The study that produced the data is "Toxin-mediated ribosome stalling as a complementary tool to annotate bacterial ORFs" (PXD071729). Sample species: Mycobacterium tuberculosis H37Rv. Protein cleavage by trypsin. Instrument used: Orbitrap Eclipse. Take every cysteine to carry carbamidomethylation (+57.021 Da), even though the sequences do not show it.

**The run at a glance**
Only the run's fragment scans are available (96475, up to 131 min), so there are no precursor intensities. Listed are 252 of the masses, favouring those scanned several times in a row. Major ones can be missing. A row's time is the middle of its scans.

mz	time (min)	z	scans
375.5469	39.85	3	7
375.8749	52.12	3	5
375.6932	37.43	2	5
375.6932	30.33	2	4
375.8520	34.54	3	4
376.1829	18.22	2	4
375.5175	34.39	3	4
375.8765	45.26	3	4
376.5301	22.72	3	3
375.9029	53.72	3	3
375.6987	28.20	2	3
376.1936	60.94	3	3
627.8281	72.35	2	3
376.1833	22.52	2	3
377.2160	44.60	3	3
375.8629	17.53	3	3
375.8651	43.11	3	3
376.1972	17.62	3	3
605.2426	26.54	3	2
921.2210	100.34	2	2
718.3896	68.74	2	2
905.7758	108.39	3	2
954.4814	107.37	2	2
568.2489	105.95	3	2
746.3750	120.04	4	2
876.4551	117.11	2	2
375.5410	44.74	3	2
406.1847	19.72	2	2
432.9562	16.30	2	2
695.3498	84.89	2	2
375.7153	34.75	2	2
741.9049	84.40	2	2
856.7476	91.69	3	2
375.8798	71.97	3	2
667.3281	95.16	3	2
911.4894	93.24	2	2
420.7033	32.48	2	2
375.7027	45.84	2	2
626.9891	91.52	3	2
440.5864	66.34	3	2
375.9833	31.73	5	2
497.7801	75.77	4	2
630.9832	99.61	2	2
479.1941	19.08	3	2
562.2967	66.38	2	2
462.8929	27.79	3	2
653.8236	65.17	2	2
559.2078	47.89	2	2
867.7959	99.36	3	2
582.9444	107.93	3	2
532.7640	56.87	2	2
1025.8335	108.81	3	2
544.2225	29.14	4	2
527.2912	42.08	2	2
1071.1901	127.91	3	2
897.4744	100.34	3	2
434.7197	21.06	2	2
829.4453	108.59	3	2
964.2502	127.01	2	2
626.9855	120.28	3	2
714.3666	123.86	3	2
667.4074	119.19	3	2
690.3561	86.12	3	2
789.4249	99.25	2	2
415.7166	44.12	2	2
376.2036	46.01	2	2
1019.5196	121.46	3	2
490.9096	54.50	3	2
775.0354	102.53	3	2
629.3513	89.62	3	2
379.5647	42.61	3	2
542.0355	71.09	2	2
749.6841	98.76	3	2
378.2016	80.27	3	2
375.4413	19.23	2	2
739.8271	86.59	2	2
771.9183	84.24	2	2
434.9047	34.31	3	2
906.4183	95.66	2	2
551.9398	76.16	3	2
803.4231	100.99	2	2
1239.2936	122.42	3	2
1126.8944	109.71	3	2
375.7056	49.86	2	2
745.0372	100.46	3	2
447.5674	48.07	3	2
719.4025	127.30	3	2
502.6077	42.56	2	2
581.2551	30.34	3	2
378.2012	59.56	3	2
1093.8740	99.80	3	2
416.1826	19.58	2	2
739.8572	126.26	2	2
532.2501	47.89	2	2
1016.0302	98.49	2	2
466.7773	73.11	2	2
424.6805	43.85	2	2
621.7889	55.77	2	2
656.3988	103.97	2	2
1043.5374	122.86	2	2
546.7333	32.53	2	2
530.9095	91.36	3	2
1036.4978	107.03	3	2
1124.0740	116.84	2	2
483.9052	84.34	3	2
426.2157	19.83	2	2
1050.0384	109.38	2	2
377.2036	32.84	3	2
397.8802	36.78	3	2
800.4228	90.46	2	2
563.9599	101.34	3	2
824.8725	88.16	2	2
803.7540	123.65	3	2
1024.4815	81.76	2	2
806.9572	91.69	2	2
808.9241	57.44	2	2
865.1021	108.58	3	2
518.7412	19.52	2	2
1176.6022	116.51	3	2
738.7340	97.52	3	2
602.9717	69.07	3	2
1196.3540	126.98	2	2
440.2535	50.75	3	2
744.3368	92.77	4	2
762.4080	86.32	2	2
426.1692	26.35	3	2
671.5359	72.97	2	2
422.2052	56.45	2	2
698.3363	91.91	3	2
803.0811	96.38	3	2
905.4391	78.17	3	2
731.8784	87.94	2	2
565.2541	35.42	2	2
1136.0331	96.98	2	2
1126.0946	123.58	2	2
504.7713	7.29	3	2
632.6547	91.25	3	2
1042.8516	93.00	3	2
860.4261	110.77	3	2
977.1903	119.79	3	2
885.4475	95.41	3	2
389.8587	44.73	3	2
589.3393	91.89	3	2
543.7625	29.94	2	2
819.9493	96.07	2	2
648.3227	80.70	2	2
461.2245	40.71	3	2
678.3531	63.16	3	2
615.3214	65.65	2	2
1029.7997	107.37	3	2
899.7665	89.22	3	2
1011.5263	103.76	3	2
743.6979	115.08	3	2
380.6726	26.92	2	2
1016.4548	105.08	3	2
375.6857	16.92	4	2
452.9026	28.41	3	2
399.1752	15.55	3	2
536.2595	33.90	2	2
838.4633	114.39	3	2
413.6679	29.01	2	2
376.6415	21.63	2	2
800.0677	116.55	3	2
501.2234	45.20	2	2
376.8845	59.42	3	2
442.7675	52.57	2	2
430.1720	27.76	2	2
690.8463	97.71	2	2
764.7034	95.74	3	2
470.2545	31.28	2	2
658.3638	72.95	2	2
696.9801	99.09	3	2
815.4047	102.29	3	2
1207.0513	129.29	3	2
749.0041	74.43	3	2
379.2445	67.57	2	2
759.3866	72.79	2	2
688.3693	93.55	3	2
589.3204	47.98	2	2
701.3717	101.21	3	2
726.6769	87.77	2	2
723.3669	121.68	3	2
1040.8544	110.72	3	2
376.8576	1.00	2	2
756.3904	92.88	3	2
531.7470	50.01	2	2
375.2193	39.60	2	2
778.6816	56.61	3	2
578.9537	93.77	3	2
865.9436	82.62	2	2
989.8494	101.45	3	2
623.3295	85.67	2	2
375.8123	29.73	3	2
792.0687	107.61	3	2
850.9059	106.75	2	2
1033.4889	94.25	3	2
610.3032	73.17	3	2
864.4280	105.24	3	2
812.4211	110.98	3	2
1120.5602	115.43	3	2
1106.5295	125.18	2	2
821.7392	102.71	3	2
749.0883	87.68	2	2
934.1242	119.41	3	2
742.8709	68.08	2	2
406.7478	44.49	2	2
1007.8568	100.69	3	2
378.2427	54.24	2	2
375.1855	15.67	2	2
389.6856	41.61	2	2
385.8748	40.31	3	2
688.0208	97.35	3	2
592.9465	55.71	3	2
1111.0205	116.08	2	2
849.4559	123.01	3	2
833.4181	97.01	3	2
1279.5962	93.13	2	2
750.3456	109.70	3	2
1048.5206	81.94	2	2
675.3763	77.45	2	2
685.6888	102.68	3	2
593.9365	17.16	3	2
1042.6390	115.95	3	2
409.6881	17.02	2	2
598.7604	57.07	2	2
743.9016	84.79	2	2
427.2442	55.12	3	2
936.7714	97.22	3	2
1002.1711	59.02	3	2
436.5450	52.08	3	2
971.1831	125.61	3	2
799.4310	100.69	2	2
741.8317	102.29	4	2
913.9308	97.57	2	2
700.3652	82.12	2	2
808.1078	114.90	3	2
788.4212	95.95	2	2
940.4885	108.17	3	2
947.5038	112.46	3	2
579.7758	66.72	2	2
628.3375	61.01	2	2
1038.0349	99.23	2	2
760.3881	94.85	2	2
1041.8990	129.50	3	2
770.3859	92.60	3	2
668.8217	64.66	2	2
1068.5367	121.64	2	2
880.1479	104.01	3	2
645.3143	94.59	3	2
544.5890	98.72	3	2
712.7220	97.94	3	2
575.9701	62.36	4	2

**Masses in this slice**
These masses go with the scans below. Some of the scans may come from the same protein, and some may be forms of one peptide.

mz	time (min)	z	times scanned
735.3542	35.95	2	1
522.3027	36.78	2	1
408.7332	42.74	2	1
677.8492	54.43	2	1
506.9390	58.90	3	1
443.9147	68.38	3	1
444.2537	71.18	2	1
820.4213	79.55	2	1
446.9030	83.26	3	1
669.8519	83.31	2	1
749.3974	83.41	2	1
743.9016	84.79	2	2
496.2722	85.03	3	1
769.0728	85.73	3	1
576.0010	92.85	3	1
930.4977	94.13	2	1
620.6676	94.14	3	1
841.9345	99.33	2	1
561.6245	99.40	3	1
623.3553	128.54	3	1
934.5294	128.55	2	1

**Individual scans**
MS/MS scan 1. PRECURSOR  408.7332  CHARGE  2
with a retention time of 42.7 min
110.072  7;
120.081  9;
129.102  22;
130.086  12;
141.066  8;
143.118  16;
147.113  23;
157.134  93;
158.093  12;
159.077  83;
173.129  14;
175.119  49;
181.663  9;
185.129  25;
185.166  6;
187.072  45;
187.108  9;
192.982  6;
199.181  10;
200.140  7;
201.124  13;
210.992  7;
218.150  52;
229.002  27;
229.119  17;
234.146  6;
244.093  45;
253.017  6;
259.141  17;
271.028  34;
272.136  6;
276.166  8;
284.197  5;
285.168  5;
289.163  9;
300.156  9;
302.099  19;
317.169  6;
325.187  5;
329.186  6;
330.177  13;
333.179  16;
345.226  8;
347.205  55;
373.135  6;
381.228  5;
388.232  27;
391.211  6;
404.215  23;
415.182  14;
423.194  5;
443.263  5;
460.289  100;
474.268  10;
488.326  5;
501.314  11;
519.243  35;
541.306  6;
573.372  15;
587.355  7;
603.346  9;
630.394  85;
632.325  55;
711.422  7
Proposed peptide: DAGLIATR
Conf.: 99%
Competing matches: none close
Source protein: Amidophosphoribosyltransferase (purF, P9WHQ7)
Annotation: 158.093 -> y1-NH3; 159.077 -> a2; 175.119 -> y1; 187.072 -> b2; 244.093 -> b3; 259.141 -> y2-NH3; 276.166 -> y2; 284.197 -> int GLI; 330.177 -> y3-NH3; 347.205 -> y3; 443.263 -> y4-NH3; 460.289 -> y4; 573.372 -> y5; 630.394 -> y6
Probably mixed in: ALLDADAK (2+), giving 147.113 -> y1; 185.129 -> b2; 218.150 -> y2; 333.179 -> y3; 404.215 -> y4; 519.243 -> y5; 632.325 -> y6

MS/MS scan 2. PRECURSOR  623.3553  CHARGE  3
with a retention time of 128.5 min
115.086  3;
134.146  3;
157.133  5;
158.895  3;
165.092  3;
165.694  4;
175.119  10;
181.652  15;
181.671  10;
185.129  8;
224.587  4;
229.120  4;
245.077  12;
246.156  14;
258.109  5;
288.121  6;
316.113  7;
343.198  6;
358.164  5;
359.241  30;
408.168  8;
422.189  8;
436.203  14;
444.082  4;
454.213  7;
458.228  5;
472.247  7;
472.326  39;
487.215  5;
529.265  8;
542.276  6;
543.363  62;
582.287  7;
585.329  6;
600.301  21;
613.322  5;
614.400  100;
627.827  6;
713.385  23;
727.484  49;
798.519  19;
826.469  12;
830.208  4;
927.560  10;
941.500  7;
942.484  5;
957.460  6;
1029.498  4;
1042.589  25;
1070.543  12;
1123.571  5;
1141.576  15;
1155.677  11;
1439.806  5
Proposed peptide: AGITDAALIDEALAALLAR
Conf.: 99%
Competing matches: none close
Source protein: Antitoxin MazE5 (mazE5, P9WJ89)
Annotation: 157.133 -> int AL-CO; 175.119 -> y1; 185.129 -> int AL; 229.120 -> int ID; 245.077 -> int DE; 246.156 -> y2; 258.109 -> int DAA; 288.121 -> int TDA; 316.113 -> int DEA; 343.198 -> b4; 358.164 -> int IDE; 359.241 -> y3; 458.228 -> b5; 472.326 -> y4; 529.265 -> b6; 543.363 -> y5; 582.287 -> b7-H2O; 600.301 -> b7; 614.400 -> y6; 713.385 -> b8; 727.484 -> y7; 798.519 -> y8; 826.469 -> b9; 927.560 -> y9; 941.500 -> b10; 1042.589 -> y10; 1070.543 -> b11; 1123.571 -> b12-H2O; 1141.576 -> b12; 1155.677 -> y11

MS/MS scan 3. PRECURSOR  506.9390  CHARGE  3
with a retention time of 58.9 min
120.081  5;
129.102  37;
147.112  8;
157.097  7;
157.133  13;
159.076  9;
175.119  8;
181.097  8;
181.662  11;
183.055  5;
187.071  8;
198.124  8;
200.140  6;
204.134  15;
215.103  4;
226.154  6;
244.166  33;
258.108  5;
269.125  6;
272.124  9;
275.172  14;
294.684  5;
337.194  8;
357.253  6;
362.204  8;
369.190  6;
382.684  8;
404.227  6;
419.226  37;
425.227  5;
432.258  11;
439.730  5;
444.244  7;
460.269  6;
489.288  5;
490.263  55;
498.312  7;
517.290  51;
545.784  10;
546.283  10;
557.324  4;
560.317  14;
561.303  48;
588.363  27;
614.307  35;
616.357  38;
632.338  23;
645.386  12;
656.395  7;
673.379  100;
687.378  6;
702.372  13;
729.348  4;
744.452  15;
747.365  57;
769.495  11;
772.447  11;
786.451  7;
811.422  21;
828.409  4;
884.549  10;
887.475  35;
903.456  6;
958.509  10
Proposed peptide: RVGFGVGVDAAAGSAGK
Conf.: 99%
Competing matches: none close
Source protein: Conserved protein TB9.4 (TB9.4, Q6MWZ8)
Annotation: 120.081 -> b2-NH3²⁺; 129.102 -> y1-H2O; 147.112 -> y1; 157.097 -> int VG; 159.076 -> int SA; 187.071 -> int DA; 204.134 -> y2; 215.103 -> int VD; 258.108 -> int DAA; 272.124 -> int GVD; 275.172 -> y3; 337.194 -> b7²⁺; 362.204 -> y4; 419.226 -> y5; 444.244 -> b9²⁺; 460.269 -> b4; 490.263 -> y6; 517.290 -> b5; 561.303 -> y7; 588.363 -> a6; 614.307 -> b14-NH3²⁺; 616.357 -> b6; 632.338 -> y8; 645.386 -> a7; 673.379 -> b7; 729.348 -> y9-H2O; 744.452 -> a8; 747.365 -> y9; 772.447 -> b8; 887.475 -> b9; 903.456 -> y11; 958.509 -> b10

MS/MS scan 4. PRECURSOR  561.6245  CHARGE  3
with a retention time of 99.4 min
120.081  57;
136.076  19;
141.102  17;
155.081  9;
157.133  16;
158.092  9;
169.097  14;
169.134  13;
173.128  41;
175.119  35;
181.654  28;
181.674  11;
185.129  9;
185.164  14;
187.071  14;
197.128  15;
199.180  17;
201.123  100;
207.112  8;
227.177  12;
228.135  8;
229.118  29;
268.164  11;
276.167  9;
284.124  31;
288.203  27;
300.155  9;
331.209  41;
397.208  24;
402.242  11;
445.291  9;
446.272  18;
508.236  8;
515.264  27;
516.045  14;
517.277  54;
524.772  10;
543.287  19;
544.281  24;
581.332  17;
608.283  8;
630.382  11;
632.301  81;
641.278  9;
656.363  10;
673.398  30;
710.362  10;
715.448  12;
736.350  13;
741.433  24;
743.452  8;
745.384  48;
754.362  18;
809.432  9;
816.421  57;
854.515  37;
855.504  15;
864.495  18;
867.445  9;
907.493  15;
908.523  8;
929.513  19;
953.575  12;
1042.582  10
Proposed peptide: DIEPGELLAIDADGVR
Conf.: 99%
Competing matches: none close
Source protein: Amidophosphoribosyltransferase (purF, P9WHQ7)
Annotation: 158.092 -> y1-NH3; 175.119 -> y1; 201.123 -> a2; 229.118 -> b2; 284.124 -> int EPG; 300.155 -> int GEL; 331.209 -> y3; 397.208 -> int IEPG; 517.277 -> y5; 581.332 -> int PGELLA; 632.301 -> y6; 641.278 -> b6; 736.350 -> b7-H2O; 745.384 -> y7; 754.362 -> b7; 816.421 -> y8; 867.445 -> b8; 929.513 -> y9; 1042.582 -> y10

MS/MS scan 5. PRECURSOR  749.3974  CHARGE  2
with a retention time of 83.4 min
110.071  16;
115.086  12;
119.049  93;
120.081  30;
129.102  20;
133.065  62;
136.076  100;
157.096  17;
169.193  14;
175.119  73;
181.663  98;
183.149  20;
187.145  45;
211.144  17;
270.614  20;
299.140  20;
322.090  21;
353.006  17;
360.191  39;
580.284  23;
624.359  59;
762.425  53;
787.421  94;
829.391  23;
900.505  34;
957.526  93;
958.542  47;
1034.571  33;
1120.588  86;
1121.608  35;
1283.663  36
Proposed peptide: LTYYGLYALQHR
Conf.: 99%
Competing matches: none close
Source protein: Amidophosphoribosyltransferase (purF, P9WHQ7)
Annotation: 110.071 -> imm(H); 136.076 -> imm(Y); 175.119 -> y1; 187.145 -> a2; 360.191 -> b3-H2O; 624.359 -> y5; 787.421 -> y6; 900.505 -> y7; 957.526 -> y8; 1120.588 -> y9; 1283.663 -> y10

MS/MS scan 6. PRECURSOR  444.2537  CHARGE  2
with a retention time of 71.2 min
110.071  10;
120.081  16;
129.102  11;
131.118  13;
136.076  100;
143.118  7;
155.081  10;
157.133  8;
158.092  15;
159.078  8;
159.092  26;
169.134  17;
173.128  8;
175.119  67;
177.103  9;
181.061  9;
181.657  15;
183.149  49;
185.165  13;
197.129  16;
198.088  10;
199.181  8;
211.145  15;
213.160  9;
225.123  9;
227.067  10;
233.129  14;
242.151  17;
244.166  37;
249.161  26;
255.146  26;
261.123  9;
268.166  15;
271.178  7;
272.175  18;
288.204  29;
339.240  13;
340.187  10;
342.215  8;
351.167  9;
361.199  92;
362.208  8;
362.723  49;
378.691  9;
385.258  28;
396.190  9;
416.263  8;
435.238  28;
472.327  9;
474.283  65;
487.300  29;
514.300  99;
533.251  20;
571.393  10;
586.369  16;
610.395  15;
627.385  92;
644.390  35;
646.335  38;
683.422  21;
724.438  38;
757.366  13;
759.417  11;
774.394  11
Proposed peptide: YPIELPR
Conf.: 99%
Competing matches: none close
Source protein: Amidophosphoribosyltransferase (purF, P9WHQ7)
Annotation: 136.076 -> imm(Y); 158.092 -> y1-NH3; 175.119 -> y1; 233.129 -> a2; 255.146 -> y2-NH3; 261.123 -> b2; 272.175 -> y2; 340.187 -> int PIE; 362.723 -> y6²⁺; 385.258 -> y3; 514.300 -> y4; 627.385 -> y5; 724.438 -> y6
Probably mixed in: GFPVALGAR (2+), giving 416.263 -> y4; 487.300 -> y5; 586.369 -> y6; 683.422 -> y7

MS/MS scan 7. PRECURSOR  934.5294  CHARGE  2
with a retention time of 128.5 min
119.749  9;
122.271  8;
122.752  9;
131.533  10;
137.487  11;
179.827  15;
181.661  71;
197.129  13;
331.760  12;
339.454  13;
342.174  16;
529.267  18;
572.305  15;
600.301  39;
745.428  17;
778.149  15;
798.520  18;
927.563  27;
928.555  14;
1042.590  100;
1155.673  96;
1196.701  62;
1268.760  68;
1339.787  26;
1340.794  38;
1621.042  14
Same neutral mass as scan 2, at another charge and at about the same time. Recurring here: that scan's b6, b7, y8, y9, y10 and y11.
Proposed peptide: AGITDAALIDEALAALLAR
Conf.: 90%
Competing matches: none close
Source protein: Antitoxin MazE5 (mazE5, P9WJ89)
Annotation: 529.267 -> b6; 572.305 -> a7; 600.301 -> b7; 798.520 -> y8; 927.563 -> y9; 1042.590 -> y10; 1155.673 -> y11; 1268.760 -> y12; 1339.787 -> y13; 1340.794 -> y13 isotope

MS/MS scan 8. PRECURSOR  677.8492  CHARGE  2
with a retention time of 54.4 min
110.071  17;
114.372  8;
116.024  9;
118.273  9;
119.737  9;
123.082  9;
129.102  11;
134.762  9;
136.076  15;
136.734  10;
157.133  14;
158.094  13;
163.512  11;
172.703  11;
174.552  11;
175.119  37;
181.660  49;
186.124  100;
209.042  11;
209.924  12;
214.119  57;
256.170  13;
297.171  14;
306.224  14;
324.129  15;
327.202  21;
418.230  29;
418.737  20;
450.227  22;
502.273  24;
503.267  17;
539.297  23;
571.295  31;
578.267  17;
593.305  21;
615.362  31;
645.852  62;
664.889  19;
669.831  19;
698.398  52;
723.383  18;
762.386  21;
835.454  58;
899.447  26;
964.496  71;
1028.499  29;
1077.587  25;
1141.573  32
Proposed peptide: NVIEHM[Oxidation]LANAAR
Conf.: 99%
Competing matches: none close
Source protein: Amidophosphoribosyltransferase (purF, P9WHQ7)
Annotation: 110.071 -> imm(H); 158.094 -> y1-NH3; 175.119 -> y1; 186.124 -> a2; 214.119 -> b2; 327.202 -> b3; 418.230 -> y8-CH4SO²⁺; 450.227 -> y8²⁺; 502.273 -> y5; 539.297 -> y10-CH4SO²⁺; 571.295 -> y10²⁺; 593.305 -> b5; 615.362 -> y6; 645.852 -> precursor-CH4SO²⁺; 698.398 -> y7-CH4SO; 762.386 -> y7; 835.454 -> y8-CH4SO; 899.447 -> y8; 964.496 -> y9-CH4SO; 1028.499 -> y9; 1141.573 -> y10

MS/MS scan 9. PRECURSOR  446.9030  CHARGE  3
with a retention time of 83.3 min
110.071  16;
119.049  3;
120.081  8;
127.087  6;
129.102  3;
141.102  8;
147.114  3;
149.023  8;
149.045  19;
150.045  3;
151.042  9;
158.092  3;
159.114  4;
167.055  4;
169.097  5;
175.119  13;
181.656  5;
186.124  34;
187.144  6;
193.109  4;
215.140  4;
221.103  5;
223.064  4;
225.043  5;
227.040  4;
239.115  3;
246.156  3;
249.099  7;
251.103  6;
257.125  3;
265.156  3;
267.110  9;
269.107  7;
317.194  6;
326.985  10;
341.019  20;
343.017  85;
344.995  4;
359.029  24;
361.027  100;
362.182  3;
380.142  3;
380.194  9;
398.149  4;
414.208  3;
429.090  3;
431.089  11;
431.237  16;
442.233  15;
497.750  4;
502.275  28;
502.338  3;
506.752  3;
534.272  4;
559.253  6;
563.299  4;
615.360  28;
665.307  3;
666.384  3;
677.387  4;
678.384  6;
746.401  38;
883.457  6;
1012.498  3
Against scan 8, this peptide measures about 16.00 Da lighter. The peaks in common include scan 8's y1, y5 and y6. Moved by the same mass, divided by the ion's charge: scan 8's y7 to 746.401, y8 to 883.457, y8²⁺ to 442.233, y9 to 1012.498, y10²⁺ to 563.299.
Proposed peptide: NVIEHMLANAAR
Conf.: 99%
Competing matches: none close
Source protein: Amidophosphoribosyltransferase (purF, P9WHQ7)
Annotation: 110.071 -> imm(H); 158.092 -> y1-NH3; 175.119 -> y1; 186.124 -> a2; 246.156 -> y2; 257.125 -> int ANA; 317.194 -> y3; 362.182 -> int IEH-H2O; 380.142 -> int EHM-H2O; 380.194 -> int IEH; 398.149 -> int EHM; 414.208 -> y4-NH3; 431.237 -> y4; 442.233 -> y8²⁺; 497.750 -> y9-H2O²⁺; 502.275 -> y5; 506.752 -> y9²⁺; 563.299 -> y10²⁺; 615.360 -> y6; 746.401 -> y7; 883.457 -> y8; 1012.498 -> y9

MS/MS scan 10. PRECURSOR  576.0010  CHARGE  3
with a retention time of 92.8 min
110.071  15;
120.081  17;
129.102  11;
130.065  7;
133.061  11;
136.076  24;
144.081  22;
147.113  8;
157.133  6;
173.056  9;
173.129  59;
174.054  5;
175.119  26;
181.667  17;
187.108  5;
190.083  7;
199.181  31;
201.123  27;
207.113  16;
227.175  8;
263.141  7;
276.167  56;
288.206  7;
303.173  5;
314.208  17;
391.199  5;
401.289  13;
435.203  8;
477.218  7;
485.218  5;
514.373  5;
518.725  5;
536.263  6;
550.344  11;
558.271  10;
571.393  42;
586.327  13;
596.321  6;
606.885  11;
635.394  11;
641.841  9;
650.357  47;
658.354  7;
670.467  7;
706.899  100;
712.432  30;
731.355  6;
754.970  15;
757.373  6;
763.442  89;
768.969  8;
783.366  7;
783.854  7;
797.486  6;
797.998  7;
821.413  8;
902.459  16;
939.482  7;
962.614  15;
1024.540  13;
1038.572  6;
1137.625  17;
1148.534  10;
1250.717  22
Proposed peptide: SLILQLRPLTAEDTR
Conf.: 99%
Competing matches: none close
Source protein: Uncharacterized AAA domain-containing protein Rv2559c (Rv2559c, P9WQN1)
Annotation: 173.129 -> a2; 175.119 -> y1; 199.181 -> int LI-CO; 201.123 -> b2; 227.175 -> int LI; 276.167 -> y2; 314.208 -> b3; 391.199 -> y3; 586.327 -> y10²⁺; 641.841 -> y11-NH3²⁺; 650.357 -> y11²⁺; 706.899 -> y12²⁺; 763.442 -> y13²⁺; 902.459 -> y8

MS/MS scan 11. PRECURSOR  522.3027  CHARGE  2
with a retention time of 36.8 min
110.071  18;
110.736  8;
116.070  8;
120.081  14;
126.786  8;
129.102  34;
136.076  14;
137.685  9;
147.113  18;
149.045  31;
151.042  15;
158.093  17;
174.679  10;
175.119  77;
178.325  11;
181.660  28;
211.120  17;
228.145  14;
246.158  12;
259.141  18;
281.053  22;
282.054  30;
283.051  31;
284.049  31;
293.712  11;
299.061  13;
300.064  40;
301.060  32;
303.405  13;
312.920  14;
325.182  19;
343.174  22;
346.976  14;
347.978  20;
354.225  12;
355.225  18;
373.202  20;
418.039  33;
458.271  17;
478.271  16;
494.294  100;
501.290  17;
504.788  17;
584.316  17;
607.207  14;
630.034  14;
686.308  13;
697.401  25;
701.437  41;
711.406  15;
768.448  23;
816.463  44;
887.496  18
Proposed peptide: ARDAGLIATR
Conf.: 99%
Competing matches: none close
Source protein: Amidophosphoribosyltransferase (purF, P9WHQ7)
Annotation: 158.093 -> y1-NH3; 175.119 -> y1; 211.120 -> b2-NH3; 228.145 -> b2; 259.141 -> y2-NH3; 343.174 -> b3; 478.271 -> y9-NH3²⁺; 584.316 -> b6; 697.401 -> b7; 701.437 -> y7; 768.448 -> b8; 816.463 -> y8

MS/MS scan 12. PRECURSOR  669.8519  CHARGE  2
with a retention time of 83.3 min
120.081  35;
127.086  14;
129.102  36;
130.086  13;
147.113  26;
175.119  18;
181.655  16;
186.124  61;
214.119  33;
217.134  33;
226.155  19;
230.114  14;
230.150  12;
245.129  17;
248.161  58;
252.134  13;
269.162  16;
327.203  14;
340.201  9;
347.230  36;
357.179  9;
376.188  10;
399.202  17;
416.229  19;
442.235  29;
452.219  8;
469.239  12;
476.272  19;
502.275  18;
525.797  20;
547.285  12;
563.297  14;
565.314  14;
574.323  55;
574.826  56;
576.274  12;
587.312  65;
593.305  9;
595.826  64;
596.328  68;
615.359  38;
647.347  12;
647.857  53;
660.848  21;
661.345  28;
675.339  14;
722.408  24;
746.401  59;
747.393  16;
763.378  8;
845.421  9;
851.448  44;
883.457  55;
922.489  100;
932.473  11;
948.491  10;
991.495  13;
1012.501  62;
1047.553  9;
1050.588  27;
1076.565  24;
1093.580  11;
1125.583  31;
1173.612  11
Same neutral mass as scan 9, at another charge and at about the same time. Shared peaks include that scan's y1, y5, y6, y7, y8, y8²⁺, y9 and y10²⁺.
Proposed peptide: NVIEHMLANAAR
Conf.: 99%
Competing matches: none close
Source protein: Amidophosphoribosyltransferase (purF, P9WHQ7)
Annotation: 175.119 -> y1; 186.124 -> a2; 214.119 -> b2; 327.203 -> b3; 442.235 -> y8²⁺; 502.275 -> y5; 563.297 -> y10²⁺; 565.314 -> a5; 576.274 -> b5-NH3; 593.305 -> b5; 615.359 -> y6; 660.848 -> precursor-H2O²⁺; 661.345 -> precursor-NH3²⁺; 746.401 -> y7; 883.457 -> y8; 1012.501 -> y9; 1125.583 -> y10

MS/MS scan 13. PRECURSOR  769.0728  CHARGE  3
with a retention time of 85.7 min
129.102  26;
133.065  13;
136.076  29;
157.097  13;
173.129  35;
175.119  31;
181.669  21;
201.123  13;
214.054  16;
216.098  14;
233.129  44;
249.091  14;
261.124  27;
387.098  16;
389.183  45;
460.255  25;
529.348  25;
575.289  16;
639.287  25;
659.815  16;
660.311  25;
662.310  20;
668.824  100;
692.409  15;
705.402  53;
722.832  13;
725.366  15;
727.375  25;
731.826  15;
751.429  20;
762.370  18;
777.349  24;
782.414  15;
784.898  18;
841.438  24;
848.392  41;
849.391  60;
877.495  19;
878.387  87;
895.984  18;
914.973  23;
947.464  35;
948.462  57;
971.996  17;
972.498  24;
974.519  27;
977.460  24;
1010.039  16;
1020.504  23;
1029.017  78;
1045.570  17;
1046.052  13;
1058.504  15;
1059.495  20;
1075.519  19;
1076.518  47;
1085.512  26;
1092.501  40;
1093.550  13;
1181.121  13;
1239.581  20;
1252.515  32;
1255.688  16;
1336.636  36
Proposed peptide: NTAAGTGVALGHN[Deamidated]GNLVNAAALAAR
Conf.: 30%
Competing matches: NTAAGTGVALGHNGN[Deamidated]LVNAAALAAR (confidence 5%)
Source protein: Amidophosphoribosyltransferase (purF, P9WHQ7), if the peptide is right
Annotation for the first candidate: 175.119 -> y1; 216.098 -> b2; 659.815 -> b15-H2O²⁺; 660.311 -> b15-NH3²⁺; 668.824 -> b15²⁺; 725.366 -> b16²⁺; 974.519 -> y21²⁺; 1010.039 -> y22²⁺; 1045.570 -> y23²⁺; 1255.688 -> y13; 1336.636 -> b15

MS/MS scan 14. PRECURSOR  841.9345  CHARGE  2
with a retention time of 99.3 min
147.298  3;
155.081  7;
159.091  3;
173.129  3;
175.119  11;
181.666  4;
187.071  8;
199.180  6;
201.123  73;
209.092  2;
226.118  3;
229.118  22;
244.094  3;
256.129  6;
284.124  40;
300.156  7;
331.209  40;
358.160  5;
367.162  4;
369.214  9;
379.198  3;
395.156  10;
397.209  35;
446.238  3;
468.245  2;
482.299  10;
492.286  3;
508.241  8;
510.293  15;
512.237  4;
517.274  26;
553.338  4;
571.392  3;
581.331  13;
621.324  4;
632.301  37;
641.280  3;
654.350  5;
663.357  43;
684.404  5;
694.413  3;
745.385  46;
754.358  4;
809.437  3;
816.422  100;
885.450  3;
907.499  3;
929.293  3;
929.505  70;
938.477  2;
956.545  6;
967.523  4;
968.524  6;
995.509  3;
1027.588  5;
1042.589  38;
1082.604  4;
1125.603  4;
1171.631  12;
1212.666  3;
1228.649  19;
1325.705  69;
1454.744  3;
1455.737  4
Same neutral mass as scan 4, at another charge and at about the same time. Recurring here: that scan's y1, y3, y5, y6, y7, y8, y9 and y10.
Proposed peptide: DIEPGELLAIDADGVR
Conf.: 99%
Competing matches: none close
Source protein: Amidophosphoribosyltransferase (purF, P9WHQ7)
Annotation: 155.081 -> int PG; 175.119 -> y1; 187.071 -> int GE; 201.123 -> a2; 229.118 -> b2; 244.094 -> int ADG; 284.124 -> int EPG; 300.156 -> int GEL; 331.209 -> y3; 358.160 -> b3; 397.209 -> int IEPG; 446.238 -> y4; 510.293 -> int PGELL; 512.237 -> b5; 517.274 -> y5; 581.331 -> int PGELLA; 632.301 -> y6; 641.280 -> b6; 654.350 -> y13-H2O²⁺; 663.357 -> y13²⁺; 745.385 -> y7; 754.358 -> b7; 816.422 -> y8; 929.505 -> y9; 938.477 -> b9; 1042.589 -> y10; 1171.631 -> y11; 1228.649 -> y12; 1325.705 -> y13; 1454.744 -> y14; 1455.737 -> y14 isotope

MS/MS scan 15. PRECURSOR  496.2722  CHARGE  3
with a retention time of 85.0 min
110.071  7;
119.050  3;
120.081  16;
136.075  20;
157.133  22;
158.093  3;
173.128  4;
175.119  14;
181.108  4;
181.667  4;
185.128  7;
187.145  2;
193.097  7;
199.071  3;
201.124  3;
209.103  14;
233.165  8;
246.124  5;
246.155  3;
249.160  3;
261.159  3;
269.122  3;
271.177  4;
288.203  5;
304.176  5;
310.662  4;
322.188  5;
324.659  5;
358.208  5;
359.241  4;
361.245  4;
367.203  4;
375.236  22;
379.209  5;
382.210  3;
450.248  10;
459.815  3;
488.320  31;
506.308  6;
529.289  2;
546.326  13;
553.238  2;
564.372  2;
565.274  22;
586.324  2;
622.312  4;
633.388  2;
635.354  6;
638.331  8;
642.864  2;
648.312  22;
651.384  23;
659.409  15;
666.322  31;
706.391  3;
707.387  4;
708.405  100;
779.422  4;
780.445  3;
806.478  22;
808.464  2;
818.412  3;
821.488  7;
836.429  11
Proposed peptide: HAIGADTLGYISLR
Conf.: 99%
Competing matches: none close
Source protein: Amidophosphoribosyltransferase (purF, P9WHQ7)
Annotation: 110.071 -> imm(H); 136.075 -> imm(Y); 157.133 -> int AI-CO; 158.093 -> y1-NH3; 173.128 -> int IS-CO; 175.119 -> y1; 181.108 -> a2; 185.128 -> int AI; 201.124 -> int IS; 209.103 -> b2; 271.177 -> y2-NH3; 288.203 -> y2; 304.176 -> b3-H2O; 322.188 -> b3; 324.659 -> b7-H2O²⁺; 358.208 -> y3-NH3; 375.236 -> y3; 379.209 -> b4; 450.248 -> b5; 488.320 -> y4; 565.274 -> b6; 638.331 -> a7; 648.312 -> b7-H2O; 651.384 -> y5; 666.322 -> b7; 708.405 -> y6; 818.412 -> b9-H2O; 821.488 -> y7; 836.429 -> b9
Probably mixed in: RPPVLSEAEFLAR (3+), giving 246.155 -> y2; 359.241 -> y3; 506.308 -> y4; 635.354 -> y5; 706.391 -> y6

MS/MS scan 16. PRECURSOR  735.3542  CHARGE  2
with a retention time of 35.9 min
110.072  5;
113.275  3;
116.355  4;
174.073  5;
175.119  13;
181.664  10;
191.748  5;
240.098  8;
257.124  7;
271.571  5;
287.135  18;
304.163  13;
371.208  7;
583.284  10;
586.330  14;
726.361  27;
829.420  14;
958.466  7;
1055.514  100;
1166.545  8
Proposed peptide: TGQQPEQDLNSPR
Conf.: 99%
Competing matches: none close
Source protein: Amidophosphoribosyltransferase (purF, P9WHQ7)
Annotation: 175.119 -> y1; 257.124 -> int QQ; 287.135 -> b3; 583.284 -> y10-H2O²⁺; 586.330 -> y5; 829.420 -> y7; 958.466 -> y8; 1055.514 -> y9; 1166.545 -> y10-NH3

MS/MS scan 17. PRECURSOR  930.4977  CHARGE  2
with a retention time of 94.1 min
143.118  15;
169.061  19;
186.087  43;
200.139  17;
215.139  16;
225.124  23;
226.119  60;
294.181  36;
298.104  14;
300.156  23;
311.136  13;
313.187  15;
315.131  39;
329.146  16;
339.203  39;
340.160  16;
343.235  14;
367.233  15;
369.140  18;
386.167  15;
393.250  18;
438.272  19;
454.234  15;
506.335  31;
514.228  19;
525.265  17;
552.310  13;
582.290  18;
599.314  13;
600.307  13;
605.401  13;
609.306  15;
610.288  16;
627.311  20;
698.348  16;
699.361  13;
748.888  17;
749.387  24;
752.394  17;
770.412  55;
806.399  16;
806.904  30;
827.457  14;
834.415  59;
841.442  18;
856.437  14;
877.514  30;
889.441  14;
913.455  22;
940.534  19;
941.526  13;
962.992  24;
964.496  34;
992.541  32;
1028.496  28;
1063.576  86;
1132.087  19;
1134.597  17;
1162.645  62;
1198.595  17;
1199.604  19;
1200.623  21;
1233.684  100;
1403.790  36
Proposed peptide: GQEAAGIAVADGSQVLVFK
Conf.: 99%
Competing matches: none close
Source protein: Amidophosphoribosyltransferase (purF, P9WHQ7)
Annotation: 169.061 -> b2-NH3; 186.087 -> b2; 294.181 -> y2; 298.104 -> b3-NH3; 311.136 -> int QEA-H2O; 313.187 -> int AAGI; 315.131 -> b3; 329.146 -> int QEA; 369.140 -> b4-NH3; 386.167 -> b4; 393.250 -> y3; 506.335 -> y4; 514.228 -> b6; 599.314 -> a7; 605.401 -> y5; 610.288 -> b7-NH3; 627.311 -> b7; 698.348 -> b8; 877.514 -> y8; 992.541 -> y9; 1063.576 -> y10; 1162.645 -> y11; 1233.684 -> y12; 1403.790 -> y14
Probably mixed in: ELGLNPQIVNVNGGAIAVGHPLGM[Oxidation]SGTR (3+), giving 300.156 -> b3; 752.394 -> b7; 834.415 -> y8; 1028.496 -> y10; 1198.595 -> y12

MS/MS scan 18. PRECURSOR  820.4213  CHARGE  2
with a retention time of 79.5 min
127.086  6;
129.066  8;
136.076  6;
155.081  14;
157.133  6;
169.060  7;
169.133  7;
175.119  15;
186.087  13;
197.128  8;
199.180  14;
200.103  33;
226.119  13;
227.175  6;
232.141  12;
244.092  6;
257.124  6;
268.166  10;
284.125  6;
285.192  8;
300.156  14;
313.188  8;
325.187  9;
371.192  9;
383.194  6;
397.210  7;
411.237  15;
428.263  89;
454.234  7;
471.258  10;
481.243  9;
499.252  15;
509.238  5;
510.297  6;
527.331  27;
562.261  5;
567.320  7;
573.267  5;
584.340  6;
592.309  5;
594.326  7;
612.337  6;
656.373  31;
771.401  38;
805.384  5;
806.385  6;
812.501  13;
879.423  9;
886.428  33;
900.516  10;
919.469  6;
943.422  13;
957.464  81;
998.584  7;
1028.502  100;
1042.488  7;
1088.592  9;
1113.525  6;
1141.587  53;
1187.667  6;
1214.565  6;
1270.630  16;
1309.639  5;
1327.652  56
Proposed peptide: GAALGELAADDEVPVGR
Conf.: 99%
Competing matches: none close
Source protein: Amidophosphoribosyltransferase (purF, P9WHQ7)
Annotation: 129.066 -> b2; 169.133 -> int VP-CO; 175.119 -> y1; 197.128 -> int VP; 200.103 -> b3; 232.141 -> y2; 285.192 -> a4; 300.156 -> int LGE; 313.188 -> b4; 371.192 -> int ALGE; 411.237 -> y4-NH3; 428.263 -> y4; 471.258 -> a6; 481.243 -> b6-H2O; 499.252 -> b6; 527.331 -> y5; 584.340 -> a7; 594.326 -> b7-H2O; 612.337 -> b7; 656.373 -> y6; 771.401 -> y7; 886.428 -> y8; 957.464 -> y9; 1028.502 -> y10; 1141.587 -> y11; 1270.630 -> y12; 1309.639 -> b14; 1327.652 -> y13
Probably mixed in: LIEATAVSAEFGM[Oxidation]TGK (2+), giving 227.175 -> b2; 509.238 -> y5; 943.422 -> y9; 1042.488 -> y10; 1113.525 -> y11

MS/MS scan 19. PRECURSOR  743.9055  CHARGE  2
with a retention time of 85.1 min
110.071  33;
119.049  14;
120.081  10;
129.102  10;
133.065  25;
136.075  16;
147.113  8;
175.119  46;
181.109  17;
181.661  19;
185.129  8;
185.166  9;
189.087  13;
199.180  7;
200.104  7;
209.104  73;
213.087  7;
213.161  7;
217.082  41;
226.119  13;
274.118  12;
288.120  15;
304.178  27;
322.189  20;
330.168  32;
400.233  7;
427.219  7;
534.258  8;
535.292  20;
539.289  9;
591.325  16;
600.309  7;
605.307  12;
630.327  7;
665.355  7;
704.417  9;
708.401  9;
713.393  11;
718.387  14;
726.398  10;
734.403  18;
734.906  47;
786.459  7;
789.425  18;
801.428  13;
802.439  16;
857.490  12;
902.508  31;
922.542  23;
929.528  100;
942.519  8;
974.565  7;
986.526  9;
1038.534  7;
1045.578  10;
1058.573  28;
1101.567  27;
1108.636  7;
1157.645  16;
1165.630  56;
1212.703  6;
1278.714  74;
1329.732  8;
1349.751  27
Same neutral mass as scan 15, at another charge and at about the same time. Recurring here: that scan's b2, b3, y1 and y6.
Proposed peptide: HAIGADTLGYISLR
Conf.: 99%
Competing matches: none close
Source protein: Amidophosphoribosyltransferase (purF, P9WHQ7)
Annotation: 110.071 -> imm(H); 136.075 -> imm(Y); 175.119 -> y1; 181.109 -> a2; 209.104 -> b2; 288.120 -> int ADT; 304.178 -> b3-H2O; 322.189 -> b3; 330.168 -> int DTL; 600.309 -> b12²⁺; 708.401 -> y6; 734.906 -> precursor-H2O²⁺; 922.542 -> y8; 1165.630 -> y11; 1278.714 -> y12; 1349.751 -> y13

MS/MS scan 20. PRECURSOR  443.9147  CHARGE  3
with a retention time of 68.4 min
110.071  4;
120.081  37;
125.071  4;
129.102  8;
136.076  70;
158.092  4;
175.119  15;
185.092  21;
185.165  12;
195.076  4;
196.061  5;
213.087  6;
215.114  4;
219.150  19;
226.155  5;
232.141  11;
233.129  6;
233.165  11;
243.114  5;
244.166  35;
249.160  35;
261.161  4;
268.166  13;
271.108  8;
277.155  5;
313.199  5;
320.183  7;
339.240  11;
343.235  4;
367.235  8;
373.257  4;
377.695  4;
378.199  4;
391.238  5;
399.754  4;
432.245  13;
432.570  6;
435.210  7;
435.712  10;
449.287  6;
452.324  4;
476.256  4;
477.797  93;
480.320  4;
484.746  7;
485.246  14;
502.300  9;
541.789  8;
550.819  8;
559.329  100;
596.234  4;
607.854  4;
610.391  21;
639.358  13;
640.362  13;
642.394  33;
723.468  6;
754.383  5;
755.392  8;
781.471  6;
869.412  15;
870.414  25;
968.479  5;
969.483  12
Proposed peptide: DPYGVRPLSLGR
Conf.: 99%
Competing matches: none close
Source protein: Amidophosphoribosyltransferase (purF, P9WHQ7)
Annotation: 136.076 -> imm(Y); 158.092 -> y1-NH3; 175.119 -> y1; 185.092 -> a2; 195.076 -> b2-H2O; 213.087 -> b2; 215.114 -> y2-NH3; 232.141 -> y2; 313.199 -> int GVR; 391.238 -> y7-NH3²⁺; 399.754 -> y7²⁺; 449.287 -> y8²⁺; 477.797 -> y9²⁺; 484.746 -> b9-NH3²⁺; 550.819 -> y10-NH3²⁺; 559.329 -> y10²⁺; 607.854 -> y11²⁺; 642.394 -> y6; 781.471 -> y7-NH3; 968.479 -> b9-NH3
Probably mixed in: VFLVDDHEVVR (3+), giving 373.257 -> y3; 502.300 -> y4; 639.358 -> y5; 754.383 -> y6; 869.412 -> y7

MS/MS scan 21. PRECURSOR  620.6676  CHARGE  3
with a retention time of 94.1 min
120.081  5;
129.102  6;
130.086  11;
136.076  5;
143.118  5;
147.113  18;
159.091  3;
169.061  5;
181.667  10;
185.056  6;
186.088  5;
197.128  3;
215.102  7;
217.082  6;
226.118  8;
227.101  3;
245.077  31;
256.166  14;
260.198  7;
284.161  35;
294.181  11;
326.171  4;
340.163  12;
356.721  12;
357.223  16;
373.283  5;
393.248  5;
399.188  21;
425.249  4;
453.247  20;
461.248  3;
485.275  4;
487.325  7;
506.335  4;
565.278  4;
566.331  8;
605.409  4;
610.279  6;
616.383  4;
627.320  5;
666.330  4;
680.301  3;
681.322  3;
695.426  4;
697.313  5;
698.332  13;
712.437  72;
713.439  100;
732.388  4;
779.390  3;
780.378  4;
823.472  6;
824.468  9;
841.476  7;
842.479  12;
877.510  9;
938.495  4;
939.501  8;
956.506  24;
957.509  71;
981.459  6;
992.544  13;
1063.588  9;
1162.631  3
The same neutral mass as scan 17, at another charge and at about the same time. The peaks in common include scan 17's y2, y3, y4, y5, y8, y9, y10 and y11.
Proposed peptide: GQEAAGIAVADGSQVLVFK
Conf.: 99%
Competing matches: none close
Source protein: Amidophosphoribosyltransferase (purF, P9WHQ7)
Annotation: 120.081 -> imm(F); 129.102 -> y1-H2O; 130.086 -> y1-NH3; 147.113 -> y1; 169.061 -> b2-NH3; 186.088 -> b2; 197.128 -> y3²⁺; 294.181 -> y2; 393.248 -> y3; 506.335 -> y4; 605.409 -> y5; 610.279 -> b7-NH3; 627.320 -> b7; 681.322 -> b8-NH3; 779.390 -> b9-H2O; 780.378 -> b9-NH3; 877.510 -> y8; 992.544 -> y9; 1063.588 -> y10; 1162.631 -> y11

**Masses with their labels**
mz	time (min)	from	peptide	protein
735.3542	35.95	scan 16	TGQQPEQDLNSPR	purF
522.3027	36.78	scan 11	ARDAGLIATR	purF
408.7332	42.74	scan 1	DAGLIATR	purF
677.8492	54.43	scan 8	NVIEHM[Oxidation]LANAAR	purF
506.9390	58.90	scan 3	RVGFGVGVDAAAGSAGK	TB9.4
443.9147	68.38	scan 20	DPYGVRPLSLGR	purF
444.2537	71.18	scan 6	YPIELPR	purF
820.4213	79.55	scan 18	GAALGELAADDEVPVGR	purF
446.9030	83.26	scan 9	NVIEHMLANAAR	purF
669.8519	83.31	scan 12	NVIEHMLANAAR	purF
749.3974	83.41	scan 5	LTYYGLYALQHR	purF
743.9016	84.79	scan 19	HAIGADTLGYISLR	purF
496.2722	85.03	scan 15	HAIGADTLGYISLR	purF
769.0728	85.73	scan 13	NTAAGTGVALGHN[Deamidated]GNLVNAAALAAR (only a guess)	purF, if the peptide is right
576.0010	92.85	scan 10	SLILQLRPLTAEDTR	Rv2559c
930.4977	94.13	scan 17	GQEAAGIAVADGSQVLVFK	purF
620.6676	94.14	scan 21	GQEAAGIAVADGSQVLVFK	purF
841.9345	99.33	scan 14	DIEPGELLAIDADGVR	purF
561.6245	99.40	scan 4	DIEPGELLAIDADGVR	purF
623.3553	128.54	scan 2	AGITDAALIDEALAALLAR	mazE5
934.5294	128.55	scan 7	AGITDAALIDEALAALLAR	mazE5

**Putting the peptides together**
- Scans 1, 4, 5, 6, 8, 9, 11, 12, 14, 15, 16, 17, 18, 19, 20 and 21: 11 peptides of Amidophosphoribosyltransferase (purF, P9WHQ7). These scans cover residues 20-32, 50-80, 150-159, 214-225, 249-264, 451-464, 486-492 and 499-527 of its 527 residues. Scan 13 may belong here too.